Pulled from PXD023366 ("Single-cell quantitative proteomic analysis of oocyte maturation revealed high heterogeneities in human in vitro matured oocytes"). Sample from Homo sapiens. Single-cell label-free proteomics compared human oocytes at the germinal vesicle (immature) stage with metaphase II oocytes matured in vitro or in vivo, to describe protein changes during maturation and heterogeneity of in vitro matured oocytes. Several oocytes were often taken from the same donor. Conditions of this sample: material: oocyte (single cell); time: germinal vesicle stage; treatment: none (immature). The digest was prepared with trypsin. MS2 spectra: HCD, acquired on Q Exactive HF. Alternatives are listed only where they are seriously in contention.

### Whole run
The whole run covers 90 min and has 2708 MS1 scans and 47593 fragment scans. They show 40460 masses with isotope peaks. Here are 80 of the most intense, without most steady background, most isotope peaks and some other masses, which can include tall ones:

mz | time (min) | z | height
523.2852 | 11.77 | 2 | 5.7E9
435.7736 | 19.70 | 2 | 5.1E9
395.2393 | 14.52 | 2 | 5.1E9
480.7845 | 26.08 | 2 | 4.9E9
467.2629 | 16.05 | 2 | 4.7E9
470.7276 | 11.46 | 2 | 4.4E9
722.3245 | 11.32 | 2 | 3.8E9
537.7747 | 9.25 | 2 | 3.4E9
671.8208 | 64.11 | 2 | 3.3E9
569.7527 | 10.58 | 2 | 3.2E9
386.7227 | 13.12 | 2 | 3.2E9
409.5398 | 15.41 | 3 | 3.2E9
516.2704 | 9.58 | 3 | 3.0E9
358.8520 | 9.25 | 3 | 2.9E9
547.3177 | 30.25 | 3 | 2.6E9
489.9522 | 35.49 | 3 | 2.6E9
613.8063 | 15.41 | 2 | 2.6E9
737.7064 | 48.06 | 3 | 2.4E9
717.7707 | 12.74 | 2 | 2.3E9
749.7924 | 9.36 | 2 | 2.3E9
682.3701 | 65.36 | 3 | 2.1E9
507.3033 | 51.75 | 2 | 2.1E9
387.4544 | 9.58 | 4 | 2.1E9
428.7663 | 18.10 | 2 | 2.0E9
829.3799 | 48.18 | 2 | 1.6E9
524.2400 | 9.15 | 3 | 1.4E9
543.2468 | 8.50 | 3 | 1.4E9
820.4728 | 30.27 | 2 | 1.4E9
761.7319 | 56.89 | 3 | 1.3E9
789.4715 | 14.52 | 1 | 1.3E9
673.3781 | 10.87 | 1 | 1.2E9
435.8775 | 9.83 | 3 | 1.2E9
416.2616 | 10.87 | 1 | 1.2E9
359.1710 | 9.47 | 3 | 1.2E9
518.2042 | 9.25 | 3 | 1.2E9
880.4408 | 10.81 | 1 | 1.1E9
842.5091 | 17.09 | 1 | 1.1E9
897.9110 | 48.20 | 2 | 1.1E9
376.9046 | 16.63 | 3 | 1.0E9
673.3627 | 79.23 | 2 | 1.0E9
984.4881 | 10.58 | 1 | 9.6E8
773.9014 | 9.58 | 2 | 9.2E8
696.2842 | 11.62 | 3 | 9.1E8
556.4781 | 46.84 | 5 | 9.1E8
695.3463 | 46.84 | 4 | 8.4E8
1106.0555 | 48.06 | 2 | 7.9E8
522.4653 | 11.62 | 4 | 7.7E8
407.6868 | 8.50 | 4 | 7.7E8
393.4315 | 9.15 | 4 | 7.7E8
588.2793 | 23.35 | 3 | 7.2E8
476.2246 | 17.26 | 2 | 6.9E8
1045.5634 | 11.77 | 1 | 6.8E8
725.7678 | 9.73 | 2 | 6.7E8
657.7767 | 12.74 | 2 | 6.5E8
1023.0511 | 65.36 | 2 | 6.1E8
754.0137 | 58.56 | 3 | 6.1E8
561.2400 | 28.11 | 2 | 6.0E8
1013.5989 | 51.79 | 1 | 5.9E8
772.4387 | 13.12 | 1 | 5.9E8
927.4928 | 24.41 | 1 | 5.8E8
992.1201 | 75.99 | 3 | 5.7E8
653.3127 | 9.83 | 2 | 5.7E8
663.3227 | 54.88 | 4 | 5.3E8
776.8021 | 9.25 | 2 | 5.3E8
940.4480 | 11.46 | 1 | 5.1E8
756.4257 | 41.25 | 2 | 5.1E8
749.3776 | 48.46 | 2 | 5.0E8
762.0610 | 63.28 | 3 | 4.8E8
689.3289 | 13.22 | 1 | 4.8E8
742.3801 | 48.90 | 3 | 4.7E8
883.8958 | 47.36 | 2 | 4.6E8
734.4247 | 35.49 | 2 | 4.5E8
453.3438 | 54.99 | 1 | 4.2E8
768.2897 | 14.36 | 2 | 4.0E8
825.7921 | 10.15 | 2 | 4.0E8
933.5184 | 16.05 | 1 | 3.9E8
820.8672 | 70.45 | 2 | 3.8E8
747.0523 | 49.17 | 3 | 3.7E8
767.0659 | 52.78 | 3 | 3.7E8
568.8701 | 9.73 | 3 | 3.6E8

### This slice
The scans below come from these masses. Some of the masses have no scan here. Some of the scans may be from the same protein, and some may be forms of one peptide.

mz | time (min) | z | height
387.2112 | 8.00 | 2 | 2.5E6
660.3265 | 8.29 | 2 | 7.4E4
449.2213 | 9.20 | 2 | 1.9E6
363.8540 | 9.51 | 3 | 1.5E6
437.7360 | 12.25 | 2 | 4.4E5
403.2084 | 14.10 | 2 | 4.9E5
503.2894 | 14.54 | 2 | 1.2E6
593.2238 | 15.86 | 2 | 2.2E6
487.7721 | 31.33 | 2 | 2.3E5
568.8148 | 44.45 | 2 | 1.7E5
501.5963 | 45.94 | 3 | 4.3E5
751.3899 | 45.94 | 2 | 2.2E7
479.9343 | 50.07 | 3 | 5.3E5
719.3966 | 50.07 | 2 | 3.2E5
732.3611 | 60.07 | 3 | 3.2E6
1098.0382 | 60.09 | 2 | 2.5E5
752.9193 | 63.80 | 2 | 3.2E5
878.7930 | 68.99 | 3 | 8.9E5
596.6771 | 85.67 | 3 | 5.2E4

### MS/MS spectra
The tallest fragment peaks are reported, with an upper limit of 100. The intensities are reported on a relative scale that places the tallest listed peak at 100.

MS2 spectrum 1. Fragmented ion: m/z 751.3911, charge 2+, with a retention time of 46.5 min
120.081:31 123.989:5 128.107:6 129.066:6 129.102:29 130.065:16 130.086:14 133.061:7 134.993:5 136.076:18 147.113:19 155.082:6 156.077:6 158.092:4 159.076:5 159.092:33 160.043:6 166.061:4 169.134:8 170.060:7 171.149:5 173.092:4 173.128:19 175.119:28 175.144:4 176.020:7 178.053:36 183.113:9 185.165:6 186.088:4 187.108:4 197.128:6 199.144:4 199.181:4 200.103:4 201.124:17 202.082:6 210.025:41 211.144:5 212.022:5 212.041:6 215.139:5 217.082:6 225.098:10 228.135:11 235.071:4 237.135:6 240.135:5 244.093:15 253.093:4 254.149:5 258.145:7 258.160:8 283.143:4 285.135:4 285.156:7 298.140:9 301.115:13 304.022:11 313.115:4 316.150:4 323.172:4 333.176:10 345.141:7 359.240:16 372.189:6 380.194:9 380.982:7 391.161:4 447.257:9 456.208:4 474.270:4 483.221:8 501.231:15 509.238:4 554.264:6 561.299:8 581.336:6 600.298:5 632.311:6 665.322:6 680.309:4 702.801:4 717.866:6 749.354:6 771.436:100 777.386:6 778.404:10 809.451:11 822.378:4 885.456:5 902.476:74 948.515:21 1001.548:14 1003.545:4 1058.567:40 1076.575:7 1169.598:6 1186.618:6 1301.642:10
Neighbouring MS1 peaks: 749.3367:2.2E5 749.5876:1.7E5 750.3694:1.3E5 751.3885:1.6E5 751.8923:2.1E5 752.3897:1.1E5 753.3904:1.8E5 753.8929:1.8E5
Matched peaks: [(158.092, "y1-NH3"), (173.128, "a2"), (175.119, "y1"), (183.113, "b2-H2O"), (201.124, "b2"), (285.156, "internal QGV"), (298.140, "b3-H2O"), (301.115, "internal DQG"), (316.150, "b3"), (345.141, "internal TDQ"), (359.240, "y3"), (474.270, "y4"), (483.221, "b5-H2O"), (501.231, "b5"), (561.299, "y5"), (600.298, "b6"), (771.436, "y7"), (885.456, "y8-NH3"), (902.476, "y8"), (1001.548, "y9"), (1058.567, "y10"), (1169.598, "y11-NH3"), (1186.618, "y11"), (1301.642, "y12")]
Interpretation: VTDQGVMPLSDALR [high]
Another precursor seems to contribute: GDGPVQGIINFEQK (2+, m/z 751.38): y1 147.113, y5 665.322, y6 778.404, y8 948.515, y9 1076.575

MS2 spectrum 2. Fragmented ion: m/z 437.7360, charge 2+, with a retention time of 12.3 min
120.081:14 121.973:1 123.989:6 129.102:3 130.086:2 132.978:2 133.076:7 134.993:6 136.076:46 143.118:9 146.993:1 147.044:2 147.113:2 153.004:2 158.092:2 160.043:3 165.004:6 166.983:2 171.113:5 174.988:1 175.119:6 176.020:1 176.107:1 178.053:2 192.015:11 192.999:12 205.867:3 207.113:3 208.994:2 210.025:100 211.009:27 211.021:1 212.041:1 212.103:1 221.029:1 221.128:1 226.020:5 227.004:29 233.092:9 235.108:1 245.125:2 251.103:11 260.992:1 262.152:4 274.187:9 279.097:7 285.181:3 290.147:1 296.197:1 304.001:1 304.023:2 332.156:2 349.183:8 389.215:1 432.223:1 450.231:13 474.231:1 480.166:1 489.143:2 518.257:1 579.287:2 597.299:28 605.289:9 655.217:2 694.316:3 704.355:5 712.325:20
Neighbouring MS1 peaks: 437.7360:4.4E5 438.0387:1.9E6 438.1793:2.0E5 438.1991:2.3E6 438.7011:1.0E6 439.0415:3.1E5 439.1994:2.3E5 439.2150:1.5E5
Matched peaks: [(143.118, "a2"), (158.092, "y1-NH3"), (171.113, "b2"), (175.119, "y1"), (274.187, "y2"), (389.215, "y3"), (518.257, "y4"), (605.289, "y5"), (704.355, "y6")]
Interpretation: GLVSEDVR [fairly high]

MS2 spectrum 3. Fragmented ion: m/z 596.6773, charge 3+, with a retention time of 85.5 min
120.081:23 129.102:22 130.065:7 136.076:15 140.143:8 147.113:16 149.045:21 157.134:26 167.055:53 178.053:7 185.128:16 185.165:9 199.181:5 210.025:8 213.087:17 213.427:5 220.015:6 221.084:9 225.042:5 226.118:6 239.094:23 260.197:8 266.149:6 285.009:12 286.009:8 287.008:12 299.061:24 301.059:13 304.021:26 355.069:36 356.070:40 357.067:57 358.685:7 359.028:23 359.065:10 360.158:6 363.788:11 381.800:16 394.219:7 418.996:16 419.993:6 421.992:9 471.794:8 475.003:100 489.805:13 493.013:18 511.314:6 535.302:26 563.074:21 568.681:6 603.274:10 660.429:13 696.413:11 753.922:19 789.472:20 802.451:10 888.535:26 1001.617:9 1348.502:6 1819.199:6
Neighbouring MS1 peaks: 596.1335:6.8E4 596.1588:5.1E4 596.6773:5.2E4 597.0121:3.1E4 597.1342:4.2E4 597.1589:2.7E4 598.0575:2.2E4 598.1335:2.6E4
Matched peaks: [(120.081, "imm F"), (129.102, "y1-H2O"), (147.113, "y1"), (157.134, "a2"), (185.128, "b2"), (260.197, "y2"), (535.302, "y14 3+"), (660.429, "y6"), (696.413, "y12 2+"), (753.922, "y13 2+"), (789.472, "y7"), (802.451, "y14 2+"), (888.535, "y8"), (1001.617, "y9")]
Interpretation: LAPDFDKIVESLSLLK [high]

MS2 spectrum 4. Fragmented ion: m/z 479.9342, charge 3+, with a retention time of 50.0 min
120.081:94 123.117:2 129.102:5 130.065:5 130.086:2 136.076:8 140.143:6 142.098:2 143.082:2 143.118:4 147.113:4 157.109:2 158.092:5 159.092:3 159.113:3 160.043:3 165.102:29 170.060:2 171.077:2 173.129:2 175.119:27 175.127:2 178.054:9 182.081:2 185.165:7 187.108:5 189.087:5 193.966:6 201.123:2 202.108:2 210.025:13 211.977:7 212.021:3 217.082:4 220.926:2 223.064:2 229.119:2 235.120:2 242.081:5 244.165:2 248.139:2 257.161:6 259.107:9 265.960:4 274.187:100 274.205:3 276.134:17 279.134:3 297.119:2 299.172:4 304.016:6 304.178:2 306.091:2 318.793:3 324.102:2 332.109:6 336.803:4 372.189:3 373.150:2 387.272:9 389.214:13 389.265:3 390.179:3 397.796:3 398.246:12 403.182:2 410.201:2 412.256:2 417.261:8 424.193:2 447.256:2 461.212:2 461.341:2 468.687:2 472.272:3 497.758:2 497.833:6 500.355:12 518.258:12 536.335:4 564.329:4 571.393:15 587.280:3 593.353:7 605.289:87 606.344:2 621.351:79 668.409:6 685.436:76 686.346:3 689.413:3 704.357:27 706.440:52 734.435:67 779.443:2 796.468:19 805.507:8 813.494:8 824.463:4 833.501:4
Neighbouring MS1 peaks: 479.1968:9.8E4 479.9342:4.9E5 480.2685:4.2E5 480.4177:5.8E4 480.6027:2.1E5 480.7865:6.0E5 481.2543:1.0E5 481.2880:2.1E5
Against scan 2, this peptide measures about 563.32 Da heavier. The peaks in common include scan 2's y1, y2, y3, y4, y5 and y6. Moved by the same mass: that scan's b2 to 734.435 (b6 here).
Matched peaks: [(120.081, "imm F"), (157.109, "y1-H2O"), (158.092, "y1-NH3"), (159.113, "internal VS-CO"), (175.119, "y1"), (187.108, "internal VS"), (189.087, "internal SE-CO"), (217.082, "internal SE"), (257.161, "y2-NH3"), (274.187, "y2"), (304.178, "b2"), (332.109, "internal SED"), (372.189, "y3-NH3"), (389.214, "y3"), (389.265, "a3"), (417.261, "b3"), (518.258, "y4"), (536.335, "a4"), (564.329, "b4"), (587.280, "y5-H2O"), (593.353, "a5"), (605.289, "y5"), (621.351, "b5"), (686.346, "y6-H2O"), (704.357, "y6"), (706.440, "a6"), (734.435, "b6"), (805.507, "a7"), (833.501, "b7")]
Interpretation: RFLFGLVSEDVR [high]
Another precursor seems to contribute: FQNALLVR (2+, m/z 480.79): b2 276.134, y3 387.272, b3 390.179, b4 461.212, y4 500.355, y5 571.393, y6 685.436, y7 813.494

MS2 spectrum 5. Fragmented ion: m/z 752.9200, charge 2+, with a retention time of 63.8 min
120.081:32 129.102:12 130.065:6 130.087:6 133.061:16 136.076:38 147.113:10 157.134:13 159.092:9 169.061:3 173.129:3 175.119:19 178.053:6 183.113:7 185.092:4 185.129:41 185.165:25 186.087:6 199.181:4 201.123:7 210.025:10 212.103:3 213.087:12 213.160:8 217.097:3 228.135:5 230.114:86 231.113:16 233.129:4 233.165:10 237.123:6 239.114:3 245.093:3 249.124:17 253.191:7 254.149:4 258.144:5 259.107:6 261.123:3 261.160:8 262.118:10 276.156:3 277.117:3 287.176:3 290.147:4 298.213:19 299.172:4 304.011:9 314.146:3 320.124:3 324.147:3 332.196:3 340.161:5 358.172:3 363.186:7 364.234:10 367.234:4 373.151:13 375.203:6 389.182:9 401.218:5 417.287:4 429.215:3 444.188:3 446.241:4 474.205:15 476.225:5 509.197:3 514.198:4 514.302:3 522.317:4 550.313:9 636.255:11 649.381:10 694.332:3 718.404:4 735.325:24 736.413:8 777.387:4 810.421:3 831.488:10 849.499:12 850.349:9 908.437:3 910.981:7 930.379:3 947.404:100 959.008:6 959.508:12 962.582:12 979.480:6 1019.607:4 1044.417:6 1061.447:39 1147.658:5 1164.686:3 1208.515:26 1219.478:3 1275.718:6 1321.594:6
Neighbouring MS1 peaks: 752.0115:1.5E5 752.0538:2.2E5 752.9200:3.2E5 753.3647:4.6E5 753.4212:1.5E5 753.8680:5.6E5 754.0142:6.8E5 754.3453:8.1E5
Matched peaks: [(133.061, "y1"), (159.092, "imm W"), (199.181, "a2"), (212.103, "y2-H2O"), (213.087, "y2-NH3"), (230.114, "y2"), (299.172, "internal LGQ"), (314.146, "internal GQQ"), (340.161, "y3-H2O"), (358.172, "y3"), (364.234, "b3"), (522.317, "a4"), (550.313, "b4"), (649.381, "b5"), (718.404, "b6-H2O"), (736.413, "b6"), (831.488, "b7-H2O"), (849.499, "b7"), (962.582, "b8"), (1019.607, "b9"), (1147.658, "b10"), (1275.718, "b11")]
Interpretation: LLHWVSLLGQQPN [high]

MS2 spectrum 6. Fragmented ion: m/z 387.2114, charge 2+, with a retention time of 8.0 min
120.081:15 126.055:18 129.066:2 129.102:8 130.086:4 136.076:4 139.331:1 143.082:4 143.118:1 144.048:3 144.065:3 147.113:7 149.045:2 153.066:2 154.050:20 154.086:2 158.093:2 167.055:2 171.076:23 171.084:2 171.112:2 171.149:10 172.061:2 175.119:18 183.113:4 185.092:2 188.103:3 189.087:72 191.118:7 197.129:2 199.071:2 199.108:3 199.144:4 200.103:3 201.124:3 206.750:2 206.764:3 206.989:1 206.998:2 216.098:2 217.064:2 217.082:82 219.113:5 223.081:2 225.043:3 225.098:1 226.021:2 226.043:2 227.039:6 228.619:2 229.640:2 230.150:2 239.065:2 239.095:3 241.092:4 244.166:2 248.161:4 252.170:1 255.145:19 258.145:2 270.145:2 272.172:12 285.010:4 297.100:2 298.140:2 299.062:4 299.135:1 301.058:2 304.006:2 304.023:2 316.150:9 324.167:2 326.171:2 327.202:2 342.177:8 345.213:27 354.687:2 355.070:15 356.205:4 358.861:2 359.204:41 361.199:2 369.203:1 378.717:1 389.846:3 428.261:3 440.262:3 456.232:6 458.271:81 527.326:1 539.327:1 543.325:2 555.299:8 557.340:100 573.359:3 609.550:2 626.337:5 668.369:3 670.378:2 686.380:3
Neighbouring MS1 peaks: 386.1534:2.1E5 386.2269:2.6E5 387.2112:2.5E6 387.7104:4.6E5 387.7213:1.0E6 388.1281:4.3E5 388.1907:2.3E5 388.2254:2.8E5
Matched peaks: [(158.093, "y1-NH3"), (171.149, "internal VV-CO"), (175.119, "y1"), (185.092, "internal SP"), (189.087, "a2"), (199.071, "b2-H2O"), (199.144, "internal VV"), (217.082, "b2"), (229.640, "y4 2+"), (255.145, "y2-NH3"), (272.172, "y2"), (298.140, "b3-H2O"), (316.150, "b3"), (342.177, "y3-NH3"), (359.204, "y3"), (440.262, "y4-H2O"), (458.271, "y4"), (539.327, "y5-H2O"), (557.340, "y5"), (668.369, "y6-H2O"), (686.380, "y6")]
Interpretation: SEVVSPR [high]

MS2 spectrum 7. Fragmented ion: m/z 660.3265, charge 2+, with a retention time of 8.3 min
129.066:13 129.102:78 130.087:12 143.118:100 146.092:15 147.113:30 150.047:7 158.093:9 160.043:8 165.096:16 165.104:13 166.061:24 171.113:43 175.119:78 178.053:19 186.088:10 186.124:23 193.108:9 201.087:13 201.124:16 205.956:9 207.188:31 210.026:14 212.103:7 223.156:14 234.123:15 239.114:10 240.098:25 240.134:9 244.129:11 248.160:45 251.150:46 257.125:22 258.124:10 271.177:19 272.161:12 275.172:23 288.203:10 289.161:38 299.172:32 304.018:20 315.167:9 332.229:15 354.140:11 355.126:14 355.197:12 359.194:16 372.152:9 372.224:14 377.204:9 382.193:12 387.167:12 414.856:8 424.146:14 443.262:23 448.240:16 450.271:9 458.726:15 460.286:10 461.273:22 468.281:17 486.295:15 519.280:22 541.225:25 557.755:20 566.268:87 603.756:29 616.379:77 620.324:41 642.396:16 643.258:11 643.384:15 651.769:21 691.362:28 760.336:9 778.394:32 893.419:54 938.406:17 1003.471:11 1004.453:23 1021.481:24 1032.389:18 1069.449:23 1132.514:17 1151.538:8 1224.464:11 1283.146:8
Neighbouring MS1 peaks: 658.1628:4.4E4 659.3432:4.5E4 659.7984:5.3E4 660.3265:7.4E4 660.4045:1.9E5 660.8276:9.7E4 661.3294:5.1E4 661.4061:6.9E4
Matched peaks: [(129.102, "y1-H2O"), (130.087, "y1-NH3"), (143.118, "a2"), (147.113, "y1"), (171.113, "b2"), (244.129, "internal ATA"), (248.160, "y2"), (271.177, "a3"), (299.172, "b3"), (315.167, "internal ATAA"), (359.194, "y3-H2O"), (372.152, "internal QQD"), (377.204, "y3"), (448.240, "y4"), (519.280, "y5"), (566.268, "y11-H2O 2+"), (620.324, "y6"), (691.362, "y7"), (778.394, "y8"), (893.419, "y9"), (1003.471, "y10-H2O"), (1004.453, "y10-NH3"), (1021.481, "y10"), (1132.514, "y11-NH3")]
Interpretation: AVQQDSATAAETK [high]

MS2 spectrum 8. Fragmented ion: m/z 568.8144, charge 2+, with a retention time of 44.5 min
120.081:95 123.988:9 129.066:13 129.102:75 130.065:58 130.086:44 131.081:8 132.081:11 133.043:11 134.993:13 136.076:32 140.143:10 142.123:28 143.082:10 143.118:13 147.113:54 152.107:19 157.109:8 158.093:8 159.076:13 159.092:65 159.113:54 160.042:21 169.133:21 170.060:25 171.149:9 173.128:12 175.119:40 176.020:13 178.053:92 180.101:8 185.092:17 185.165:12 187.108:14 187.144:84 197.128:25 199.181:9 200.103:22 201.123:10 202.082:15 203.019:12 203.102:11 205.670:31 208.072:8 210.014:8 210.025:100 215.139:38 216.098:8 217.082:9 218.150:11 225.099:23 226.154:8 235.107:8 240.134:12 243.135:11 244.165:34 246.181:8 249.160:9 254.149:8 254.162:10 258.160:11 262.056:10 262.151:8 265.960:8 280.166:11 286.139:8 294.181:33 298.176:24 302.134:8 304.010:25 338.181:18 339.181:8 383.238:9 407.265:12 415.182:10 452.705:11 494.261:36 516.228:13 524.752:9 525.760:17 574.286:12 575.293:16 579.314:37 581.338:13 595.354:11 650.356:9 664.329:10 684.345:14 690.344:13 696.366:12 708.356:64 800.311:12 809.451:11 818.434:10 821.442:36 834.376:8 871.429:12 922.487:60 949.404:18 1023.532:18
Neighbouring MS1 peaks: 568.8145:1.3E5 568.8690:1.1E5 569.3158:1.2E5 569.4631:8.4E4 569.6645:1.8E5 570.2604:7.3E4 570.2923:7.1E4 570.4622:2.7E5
Matched peaks: [(120.081, "imm F"), (129.102, "y1-H2O"), (130.086, "y1-NH3"), (147.113, "y1"), (187.144, "a2"), (197.128, "b2-H2O"), (215.139, "b2"), (286.139, "internal GDI"), (294.181, "y2"), (298.176, "b3-H2O"), (407.265, "y3"), (415.182, "internal LEGD"), (579.314, "y5"), (690.344, "y6-H2O"), (708.356, "y6"), (821.442, "y7"), (922.487, "y8"), (1023.532, "y9")]
Interpretation: LTTLEGDIFK [high]

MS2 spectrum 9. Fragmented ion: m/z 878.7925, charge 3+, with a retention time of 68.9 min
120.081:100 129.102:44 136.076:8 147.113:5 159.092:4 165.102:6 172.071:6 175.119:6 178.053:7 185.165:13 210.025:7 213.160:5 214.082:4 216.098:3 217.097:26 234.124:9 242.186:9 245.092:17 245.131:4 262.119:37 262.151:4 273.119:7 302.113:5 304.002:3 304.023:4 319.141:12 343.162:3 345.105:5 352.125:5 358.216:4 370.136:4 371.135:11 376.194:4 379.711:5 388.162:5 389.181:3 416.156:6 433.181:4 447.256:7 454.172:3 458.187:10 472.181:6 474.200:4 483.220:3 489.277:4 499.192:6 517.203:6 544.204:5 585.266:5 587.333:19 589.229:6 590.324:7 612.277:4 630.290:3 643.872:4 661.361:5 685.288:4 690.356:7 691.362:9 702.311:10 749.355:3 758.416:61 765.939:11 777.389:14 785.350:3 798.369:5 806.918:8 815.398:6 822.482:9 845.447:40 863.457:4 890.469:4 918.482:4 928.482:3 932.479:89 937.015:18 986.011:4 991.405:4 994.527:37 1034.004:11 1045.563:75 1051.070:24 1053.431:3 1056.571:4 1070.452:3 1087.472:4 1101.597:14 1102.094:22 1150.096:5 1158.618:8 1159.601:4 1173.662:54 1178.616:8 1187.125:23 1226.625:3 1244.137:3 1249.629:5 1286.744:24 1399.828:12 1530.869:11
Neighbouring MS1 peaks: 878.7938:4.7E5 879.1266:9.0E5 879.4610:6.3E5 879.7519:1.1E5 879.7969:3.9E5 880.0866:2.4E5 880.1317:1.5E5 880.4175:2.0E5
Matched peaks: [(120.081, "imm F"), (172.071, "internal NG"), (175.119, "y1"), (216.098, "internal NT"), (234.124, "a2"), (242.186, "internal IK"), (245.092, "b2-NH3"), (245.131, "internal IM"), (262.119, "b2"), (262.151, "y2"), (273.119, "internal GNT"), (302.113, "b3-NH3"), (319.141, "b3"), (343.162, "internal LDN"), (345.105, "internal DND"), (358.216, "internal IML"), (376.194, "y3"), (379.711, "y7 2+"), (416.156, "b4-NH3"), (433.181, "b4"), (458.187, "internal LDND"), (474.200, "internal NDIM"), (489.277, "y4"), (517.203, "b5-NH3"), (587.333, "y11 2+"), (590.324, "y5"), (630.290, "b6-NH3"), (643.872, "y12 2+"), (661.361, "y6"), (758.416, "y7"), (765.939, "y14 2+"), (822.482, "y15 2+"), (845.447, "y8"), (932.479, "y9"), (937.015, "y17 2+"), (986.011, "y18-NH3 2+"), (991.405, "b9"), (994.527, "y18 2+"), (1045.563, "y10"), (1051.070, "y19 2+"), (1087.472, "b10-NH3"), (1101.597, "y20 2+"), (1102.094, "y20 2+ isotope"), (1150.096, "y21-NH3 2+"), (1158.618, "y21 2+"), (1173.662, "y11"), (1244.137, "y23 2+"), (1286.744, "y12"), (1399.828, "y13"), (1530.869, "y14")]
Interpretation: FNGNTLDNDIMLIKLSSPATLNSR [high]

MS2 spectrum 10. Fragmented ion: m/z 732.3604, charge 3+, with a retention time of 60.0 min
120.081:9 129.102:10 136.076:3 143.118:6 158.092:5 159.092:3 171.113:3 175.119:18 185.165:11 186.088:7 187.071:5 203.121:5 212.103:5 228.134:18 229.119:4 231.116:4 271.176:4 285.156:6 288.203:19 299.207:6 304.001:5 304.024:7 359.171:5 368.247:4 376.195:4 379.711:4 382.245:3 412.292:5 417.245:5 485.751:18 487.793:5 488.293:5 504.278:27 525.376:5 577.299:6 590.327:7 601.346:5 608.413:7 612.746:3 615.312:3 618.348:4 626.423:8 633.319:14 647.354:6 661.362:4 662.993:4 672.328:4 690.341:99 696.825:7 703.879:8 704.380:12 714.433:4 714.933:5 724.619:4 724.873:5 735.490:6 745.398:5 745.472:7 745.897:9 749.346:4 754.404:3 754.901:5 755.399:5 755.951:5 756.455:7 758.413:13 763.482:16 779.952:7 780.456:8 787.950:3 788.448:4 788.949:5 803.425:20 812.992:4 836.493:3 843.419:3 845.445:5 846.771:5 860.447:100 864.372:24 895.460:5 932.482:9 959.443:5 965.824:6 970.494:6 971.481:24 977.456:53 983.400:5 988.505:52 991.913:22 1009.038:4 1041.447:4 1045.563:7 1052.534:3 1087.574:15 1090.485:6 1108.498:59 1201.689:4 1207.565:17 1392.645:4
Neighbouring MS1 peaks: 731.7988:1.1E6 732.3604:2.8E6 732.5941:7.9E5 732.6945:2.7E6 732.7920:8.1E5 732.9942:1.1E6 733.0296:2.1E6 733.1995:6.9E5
Matched peaks: [(120.081, "imm F"), (143.118, "internal GL-CO"), (158.092, "y1-NH3"), (171.113, "internal GL"), (175.119, "y1"), (186.088, "internal QG"), (187.071, "internal GE"), (203.121, "internal MV-CO"), (228.134, "internal VQ"), (229.119, "internal DL"), (231.116, "internal MV"), (271.176, "y2-NH3"), (285.156, "internal VQG"), (288.203, "y2"), (417.245, "y3"), (485.751, "y9-H2O 2+"), (504.278, "y4"), (577.299, "b5"), (615.312, "y5-H2O"), (633.319, "y5"), (672.328, "y6-H2O"), (690.341, "y6"), (696.825, "b13 2+"), (749.346, "b7"), (803.425, "y7"), (843.419, "y8-NH3"), (860.447, "y8"), (864.372, "b8"), (959.443, "b9-H2O"), (970.494, "y9-H2O"), (971.481, "y9-NH3"), (977.456, "b9"), (988.505, "y9"), (1087.574, "y10"), (1090.485, "b10-H2O"), (1108.498, "b10"), (1207.565, "b11"), (1392.645, "b13")]
Interpretation: KSVFDGDDLMVQGLGESELR [high]

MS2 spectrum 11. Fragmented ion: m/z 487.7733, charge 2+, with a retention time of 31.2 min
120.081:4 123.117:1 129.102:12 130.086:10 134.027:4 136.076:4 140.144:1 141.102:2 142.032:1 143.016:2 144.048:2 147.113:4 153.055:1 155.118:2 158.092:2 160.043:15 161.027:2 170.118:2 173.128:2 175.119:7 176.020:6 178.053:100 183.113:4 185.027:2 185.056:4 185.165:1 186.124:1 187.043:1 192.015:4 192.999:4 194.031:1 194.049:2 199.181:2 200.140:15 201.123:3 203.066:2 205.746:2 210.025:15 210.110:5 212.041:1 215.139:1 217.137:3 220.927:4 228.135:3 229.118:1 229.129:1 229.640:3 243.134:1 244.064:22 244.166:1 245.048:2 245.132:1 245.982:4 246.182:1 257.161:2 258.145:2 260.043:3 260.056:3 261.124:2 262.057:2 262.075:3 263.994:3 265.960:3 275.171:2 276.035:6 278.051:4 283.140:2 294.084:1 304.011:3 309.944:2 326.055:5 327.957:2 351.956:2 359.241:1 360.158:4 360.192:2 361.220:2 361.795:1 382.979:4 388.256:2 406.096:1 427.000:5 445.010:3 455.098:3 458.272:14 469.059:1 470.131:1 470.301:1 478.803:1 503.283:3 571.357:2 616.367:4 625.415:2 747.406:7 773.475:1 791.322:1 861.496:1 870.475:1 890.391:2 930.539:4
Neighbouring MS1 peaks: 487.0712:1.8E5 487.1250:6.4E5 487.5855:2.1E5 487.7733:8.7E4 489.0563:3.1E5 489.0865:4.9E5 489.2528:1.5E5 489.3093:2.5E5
Matched peaks: [(129.102, "y1-H2O"), (130.086, "y1-NH3"), (147.113, "y1"), (200.140, "a2"), (228.135, "b2"), (257.161, "y2-H2O"), (258.145, "y2-NH3"), (275.171, "y2"), (388.256, "y3"), (503.283, "y4"), (616.367, "y5"), (747.406, "y6")]
Interpretation: NLMIDIQK [fairly high]

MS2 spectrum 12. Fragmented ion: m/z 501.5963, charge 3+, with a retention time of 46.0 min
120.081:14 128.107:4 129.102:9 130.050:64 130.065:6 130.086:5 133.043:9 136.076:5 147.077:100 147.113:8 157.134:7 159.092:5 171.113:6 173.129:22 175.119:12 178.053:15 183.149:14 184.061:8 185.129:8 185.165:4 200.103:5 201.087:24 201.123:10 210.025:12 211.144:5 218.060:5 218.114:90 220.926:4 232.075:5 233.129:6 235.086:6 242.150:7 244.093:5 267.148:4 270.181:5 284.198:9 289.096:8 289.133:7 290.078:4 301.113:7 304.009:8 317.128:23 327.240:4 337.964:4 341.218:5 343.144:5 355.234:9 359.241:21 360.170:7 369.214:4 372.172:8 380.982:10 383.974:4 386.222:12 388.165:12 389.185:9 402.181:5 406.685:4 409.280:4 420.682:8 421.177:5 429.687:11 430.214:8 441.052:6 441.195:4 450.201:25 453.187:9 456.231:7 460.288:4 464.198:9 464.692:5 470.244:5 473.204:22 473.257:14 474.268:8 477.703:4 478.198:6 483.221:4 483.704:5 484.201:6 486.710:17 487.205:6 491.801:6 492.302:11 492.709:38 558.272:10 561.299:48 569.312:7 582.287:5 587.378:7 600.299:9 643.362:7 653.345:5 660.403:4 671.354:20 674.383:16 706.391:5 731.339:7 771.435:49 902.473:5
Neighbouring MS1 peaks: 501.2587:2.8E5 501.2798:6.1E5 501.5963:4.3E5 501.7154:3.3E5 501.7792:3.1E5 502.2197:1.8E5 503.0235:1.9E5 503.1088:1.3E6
Matched peaks: [(173.129, "a2"), (175.119, "y1"), (201.123, "b2"), (301.113, "internal DQG"), (359.241, "y3"), (386.222, "y7 2+"), (474.268, "y4"), (483.221, "b5-H2O"), (484.201, "b5-NH3"), (561.299, "y5"), (582.287, "b6-H2O"), (600.299, "b6"), (674.383, "y6"), (731.339, "b7"), (771.435, "y7"), (902.473, "y8")]
Interpretation: VTDQGVMPLSDALR picked at isotope +1 [high]

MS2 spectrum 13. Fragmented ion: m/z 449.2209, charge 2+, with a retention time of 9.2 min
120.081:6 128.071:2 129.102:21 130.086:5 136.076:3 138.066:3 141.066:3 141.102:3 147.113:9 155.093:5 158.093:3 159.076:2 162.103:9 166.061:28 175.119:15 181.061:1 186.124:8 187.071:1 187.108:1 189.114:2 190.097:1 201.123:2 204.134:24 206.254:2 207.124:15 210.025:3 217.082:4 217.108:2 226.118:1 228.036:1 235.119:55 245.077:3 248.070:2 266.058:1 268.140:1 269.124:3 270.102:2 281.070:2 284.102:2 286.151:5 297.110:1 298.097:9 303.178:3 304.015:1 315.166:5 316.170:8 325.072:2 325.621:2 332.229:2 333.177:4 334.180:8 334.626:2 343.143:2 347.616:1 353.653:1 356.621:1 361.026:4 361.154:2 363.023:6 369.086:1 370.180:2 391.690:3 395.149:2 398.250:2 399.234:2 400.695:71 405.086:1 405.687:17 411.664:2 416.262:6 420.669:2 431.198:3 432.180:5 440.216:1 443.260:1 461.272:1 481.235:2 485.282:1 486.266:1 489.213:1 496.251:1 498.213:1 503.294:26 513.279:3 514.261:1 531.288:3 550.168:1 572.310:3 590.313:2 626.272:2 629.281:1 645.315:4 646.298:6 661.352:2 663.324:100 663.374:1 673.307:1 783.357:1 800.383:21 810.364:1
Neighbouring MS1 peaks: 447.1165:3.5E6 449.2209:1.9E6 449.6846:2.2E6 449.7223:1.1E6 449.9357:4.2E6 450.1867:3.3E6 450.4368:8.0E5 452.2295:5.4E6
Matched peaks: [(158.093, "y1-NH3"), (175.119, "y1"), (201.123, "internal SL"), (207.124, "a2"), (217.108, "b2-H2O"), (235.119, "b2"), (248.070, "internal C[+57.0215]S"), (270.102, "internal HC[+57.0215]-CO"), (286.151, "y2-NH3"), (298.097, "internal HC[+57.0215]"), (303.178, "y2"), (343.143, "internal C[+57.0215]SL-H2O"), (353.653, "b6-NH3 2+"), (361.154, "internal C[+57.0215]SL"), (391.690, "y6-H2O 2+"), (395.149, "b3"), (398.250, "y3-H2O"), (399.234, "y3-NH3"), (400.695, "y6 2+"), (416.262, "y3"), (440.216, "p-H2O 2+"), (485.282, "y4-H2O"), (486.266, "y4-NH3"), (489.213, "internal C[+57.0215]SLQ"), (498.213, "internal HC[+57.0215]SL"), (503.294, "y4"), (645.315, "y5-H2O"), (646.298, "y5-NH3"), (663.324, "y5"), (783.357, "y6-NH3"), (800.383, "y6")]
Interpretation: PHC[+57.0215]SLQR [high]

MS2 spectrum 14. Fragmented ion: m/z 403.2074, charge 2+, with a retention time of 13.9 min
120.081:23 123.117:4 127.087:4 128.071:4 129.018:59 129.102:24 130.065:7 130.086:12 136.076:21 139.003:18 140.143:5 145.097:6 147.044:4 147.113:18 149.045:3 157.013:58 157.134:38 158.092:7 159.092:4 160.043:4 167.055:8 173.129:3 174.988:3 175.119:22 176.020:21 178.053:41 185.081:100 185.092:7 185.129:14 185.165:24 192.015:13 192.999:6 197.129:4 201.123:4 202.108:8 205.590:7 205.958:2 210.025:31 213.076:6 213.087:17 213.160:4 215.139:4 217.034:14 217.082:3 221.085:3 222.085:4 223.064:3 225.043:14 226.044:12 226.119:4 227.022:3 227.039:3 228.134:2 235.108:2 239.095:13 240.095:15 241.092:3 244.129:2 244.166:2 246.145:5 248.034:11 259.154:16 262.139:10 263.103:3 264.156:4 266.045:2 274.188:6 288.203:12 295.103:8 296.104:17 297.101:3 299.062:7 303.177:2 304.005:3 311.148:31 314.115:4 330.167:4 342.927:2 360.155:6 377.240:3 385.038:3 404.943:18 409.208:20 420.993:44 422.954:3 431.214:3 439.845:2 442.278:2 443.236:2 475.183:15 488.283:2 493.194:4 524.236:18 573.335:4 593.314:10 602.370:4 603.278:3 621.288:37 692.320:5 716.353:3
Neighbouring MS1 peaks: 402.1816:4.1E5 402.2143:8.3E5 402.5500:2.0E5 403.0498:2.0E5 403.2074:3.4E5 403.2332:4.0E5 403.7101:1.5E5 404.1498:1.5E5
Compared with scan 3, the neutral mass is about 982.61 Da lighter. Shared peaks include scan 3's b2 and y1. Moved by the same mass, divided by the ion's charge: that scan's y14 2+ to 311.148 (y5 2+ here).
Matched peaks: [(120.081, "imm F"), (129.102, "y1-H2O"), (130.086, "y1-NH3"), (147.113, "y1"), (157.134, "a2"), (185.129, "b2"), (244.129, "y2-H2O"), (262.139, "y2"), (311.148, "y5 2+"), (360.155, "internal PDF"), (409.208, "y3"), (475.183, "internal PDFD"), (524.236, "y4"), (603.278, "y5-H2O"), (621.288, "y5"), (692.320, "y6")]
Interpretation: LAPDFDK [high]

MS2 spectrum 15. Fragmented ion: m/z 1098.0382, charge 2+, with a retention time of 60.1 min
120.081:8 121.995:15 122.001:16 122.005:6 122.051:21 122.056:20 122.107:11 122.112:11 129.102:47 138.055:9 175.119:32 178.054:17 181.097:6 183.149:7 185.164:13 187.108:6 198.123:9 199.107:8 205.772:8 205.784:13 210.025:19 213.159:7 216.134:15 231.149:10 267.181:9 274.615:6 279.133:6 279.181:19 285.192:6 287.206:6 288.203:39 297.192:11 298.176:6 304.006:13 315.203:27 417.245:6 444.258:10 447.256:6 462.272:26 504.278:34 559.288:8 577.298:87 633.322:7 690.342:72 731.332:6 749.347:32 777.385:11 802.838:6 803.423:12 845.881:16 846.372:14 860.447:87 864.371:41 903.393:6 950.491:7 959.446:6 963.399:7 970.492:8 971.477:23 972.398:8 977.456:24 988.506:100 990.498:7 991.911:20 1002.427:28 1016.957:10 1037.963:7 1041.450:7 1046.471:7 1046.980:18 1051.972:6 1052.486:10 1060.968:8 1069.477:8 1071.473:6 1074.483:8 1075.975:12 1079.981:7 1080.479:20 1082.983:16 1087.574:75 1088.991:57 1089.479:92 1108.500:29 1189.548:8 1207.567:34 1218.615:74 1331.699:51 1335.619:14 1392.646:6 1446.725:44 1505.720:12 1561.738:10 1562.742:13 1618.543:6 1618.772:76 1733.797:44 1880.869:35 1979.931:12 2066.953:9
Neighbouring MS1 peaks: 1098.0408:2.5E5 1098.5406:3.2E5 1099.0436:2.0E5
Same neutral mass as scan 10, in a different charge state and at about the same time. Shared peaks include that scan's y3, y4, y5, y6, y7, y8, y9 and y10.
Matched peaks: [(120.081, "imm F"), (175.119, "y1"), (187.108, "internal SV"), (198.123, "b2-H2O"), (199.107, "b2-NH3"), (216.134, "b2"), (287.206, "a3"), (288.203, "y2"), (297.192, "b3-H2O"), (298.176, "b3-NH3"), (315.203, "b3"), (417.245, "y3"), (444.258, "b4-H2O"), (462.272, "b4"), (504.278, "y4"), (559.288, "b5-H2O"), (577.298, "b5"), (633.322, "y5"), (690.342, "y6"), (731.332, "b7-H2O"), (749.347, "b7"), (803.423, "y7"), (860.447, "y8"), (864.371, "b8"), (959.446, "b9-H2O"), (970.492, "y9-H2O"), (971.477, "y9-NH3"), (977.456, "b9"), (988.506, "y9"), (1087.574, "y10"), (1108.500, "b10"), (1189.548, "b11-H2O"), (1207.567, "b11"), (1218.615, "y11"), (1331.699, "y12"), (1335.619, "b12"), (1392.646, "b13"), (1446.725, "y13"), (1505.720, "b14"), (1561.738, "y14"), (1562.742, "b15"), (1618.772, "y15"), (1733.797, "y16"), (1880.869, "y17"), (1979.931, "y18"), (2066.953, "y19")]
Interpretation: KSVFDGDDLMVQGLGESELR [high]

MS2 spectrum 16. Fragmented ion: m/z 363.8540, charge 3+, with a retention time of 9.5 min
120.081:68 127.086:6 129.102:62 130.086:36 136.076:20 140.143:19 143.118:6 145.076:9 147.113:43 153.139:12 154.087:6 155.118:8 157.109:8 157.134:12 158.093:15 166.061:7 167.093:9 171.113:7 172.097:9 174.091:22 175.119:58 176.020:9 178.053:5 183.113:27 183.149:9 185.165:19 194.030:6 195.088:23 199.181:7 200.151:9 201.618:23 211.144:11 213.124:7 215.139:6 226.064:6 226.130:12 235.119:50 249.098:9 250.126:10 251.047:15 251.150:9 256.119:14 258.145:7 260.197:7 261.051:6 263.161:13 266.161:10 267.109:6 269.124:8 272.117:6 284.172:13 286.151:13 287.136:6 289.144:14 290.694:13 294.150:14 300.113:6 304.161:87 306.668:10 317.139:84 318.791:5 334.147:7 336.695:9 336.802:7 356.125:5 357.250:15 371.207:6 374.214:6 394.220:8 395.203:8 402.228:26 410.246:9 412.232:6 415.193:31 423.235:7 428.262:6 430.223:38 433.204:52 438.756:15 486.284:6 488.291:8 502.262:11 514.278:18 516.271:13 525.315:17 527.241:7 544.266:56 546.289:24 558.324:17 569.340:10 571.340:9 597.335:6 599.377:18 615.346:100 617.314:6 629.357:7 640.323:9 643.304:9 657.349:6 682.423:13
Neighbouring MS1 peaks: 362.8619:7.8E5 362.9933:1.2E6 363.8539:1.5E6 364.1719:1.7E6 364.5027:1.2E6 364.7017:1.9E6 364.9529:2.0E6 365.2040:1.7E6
Matched peaks: [(157.109, "y1-H2O"), (158.093, "y1-NH3"), (175.119, "y1"), (286.151, "y2-H2O"), (287.136, "y2-NH3"), (289.144, "a2"), (300.113, "b2-NH3"), (304.161, "y2"), (317.139, "b2"), (402.228, "a3"), (415.193, "y3-H2O"), (430.223, "b3"), (433.204, "y3"), (516.271, "a4"), (527.241, "b4-NH3"), (544.266, "b4"), (546.289, "y4"), (629.357, "a5"), (640.323, "b5-NH3"), (643.304, "y5-NH3"), (657.349, "b5")]
Interpretation: RC[+57.0215]LNLEER [high]

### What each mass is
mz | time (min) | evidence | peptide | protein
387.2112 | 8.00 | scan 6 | SEVVSPR | NLRP5
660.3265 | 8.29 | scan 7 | AVQQDSATAAETK | NLRP5
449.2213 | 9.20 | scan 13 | PHC[+57.0215]SLQR | NLRP5
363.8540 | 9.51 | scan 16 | RC[+57.0215]LNLEER | NLRP5
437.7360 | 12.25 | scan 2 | GLVSEDVR | NLRP5
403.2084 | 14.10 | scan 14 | LAPDFDK | OPA1
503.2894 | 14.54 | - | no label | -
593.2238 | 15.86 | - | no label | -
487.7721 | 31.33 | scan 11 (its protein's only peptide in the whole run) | NLMIDIQK | CADM1 (rests on one peptide)
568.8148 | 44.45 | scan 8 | LTTLEGDIFK | LRRN4
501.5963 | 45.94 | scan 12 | VTDQGVMPLSDALR picked at isotope +1 | NLRP5
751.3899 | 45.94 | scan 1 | VTDQGVMPLSDALR | NLRP5
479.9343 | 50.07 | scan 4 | RFLFGLVSEDVR | NLRP5
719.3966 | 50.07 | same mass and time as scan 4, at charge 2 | RFLFGLVSEDVR | NLRP5
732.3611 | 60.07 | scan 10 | KSVFDGDDLMVQGLGESELR | NLRP5
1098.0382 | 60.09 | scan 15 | KSVFDGDDLMVQGLGESELR | NLRP5
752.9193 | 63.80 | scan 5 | LLHWVSLLGQQPN | NLRP5
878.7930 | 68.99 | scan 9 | FNGNTLDNDIMLIKLSSPATLNSR | Trypsin (P00761) of Sus scrofa, a contaminant
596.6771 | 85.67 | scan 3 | LAPDFDKIVESLSLLK | OPA1

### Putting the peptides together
- Scans 1, 2, 4, 5, 6, 7, 10, 12, 13, 15 and 16: 9 peptides of NACHT, LRR and PYD domains-containing protein 5 (NLRP5, P59047). These scans cover residues 174-186, 419-425, 518-525, 543-562, 635-646, 665-677, 906-919 and 978-984 of its 1200 residues.
- Scans 3 and 14: 2 peptides of Dynamin-like GTPase OPA1, mitochondrial (OPA1, O60313). These scans cover residues 165-180 of its 960 residues.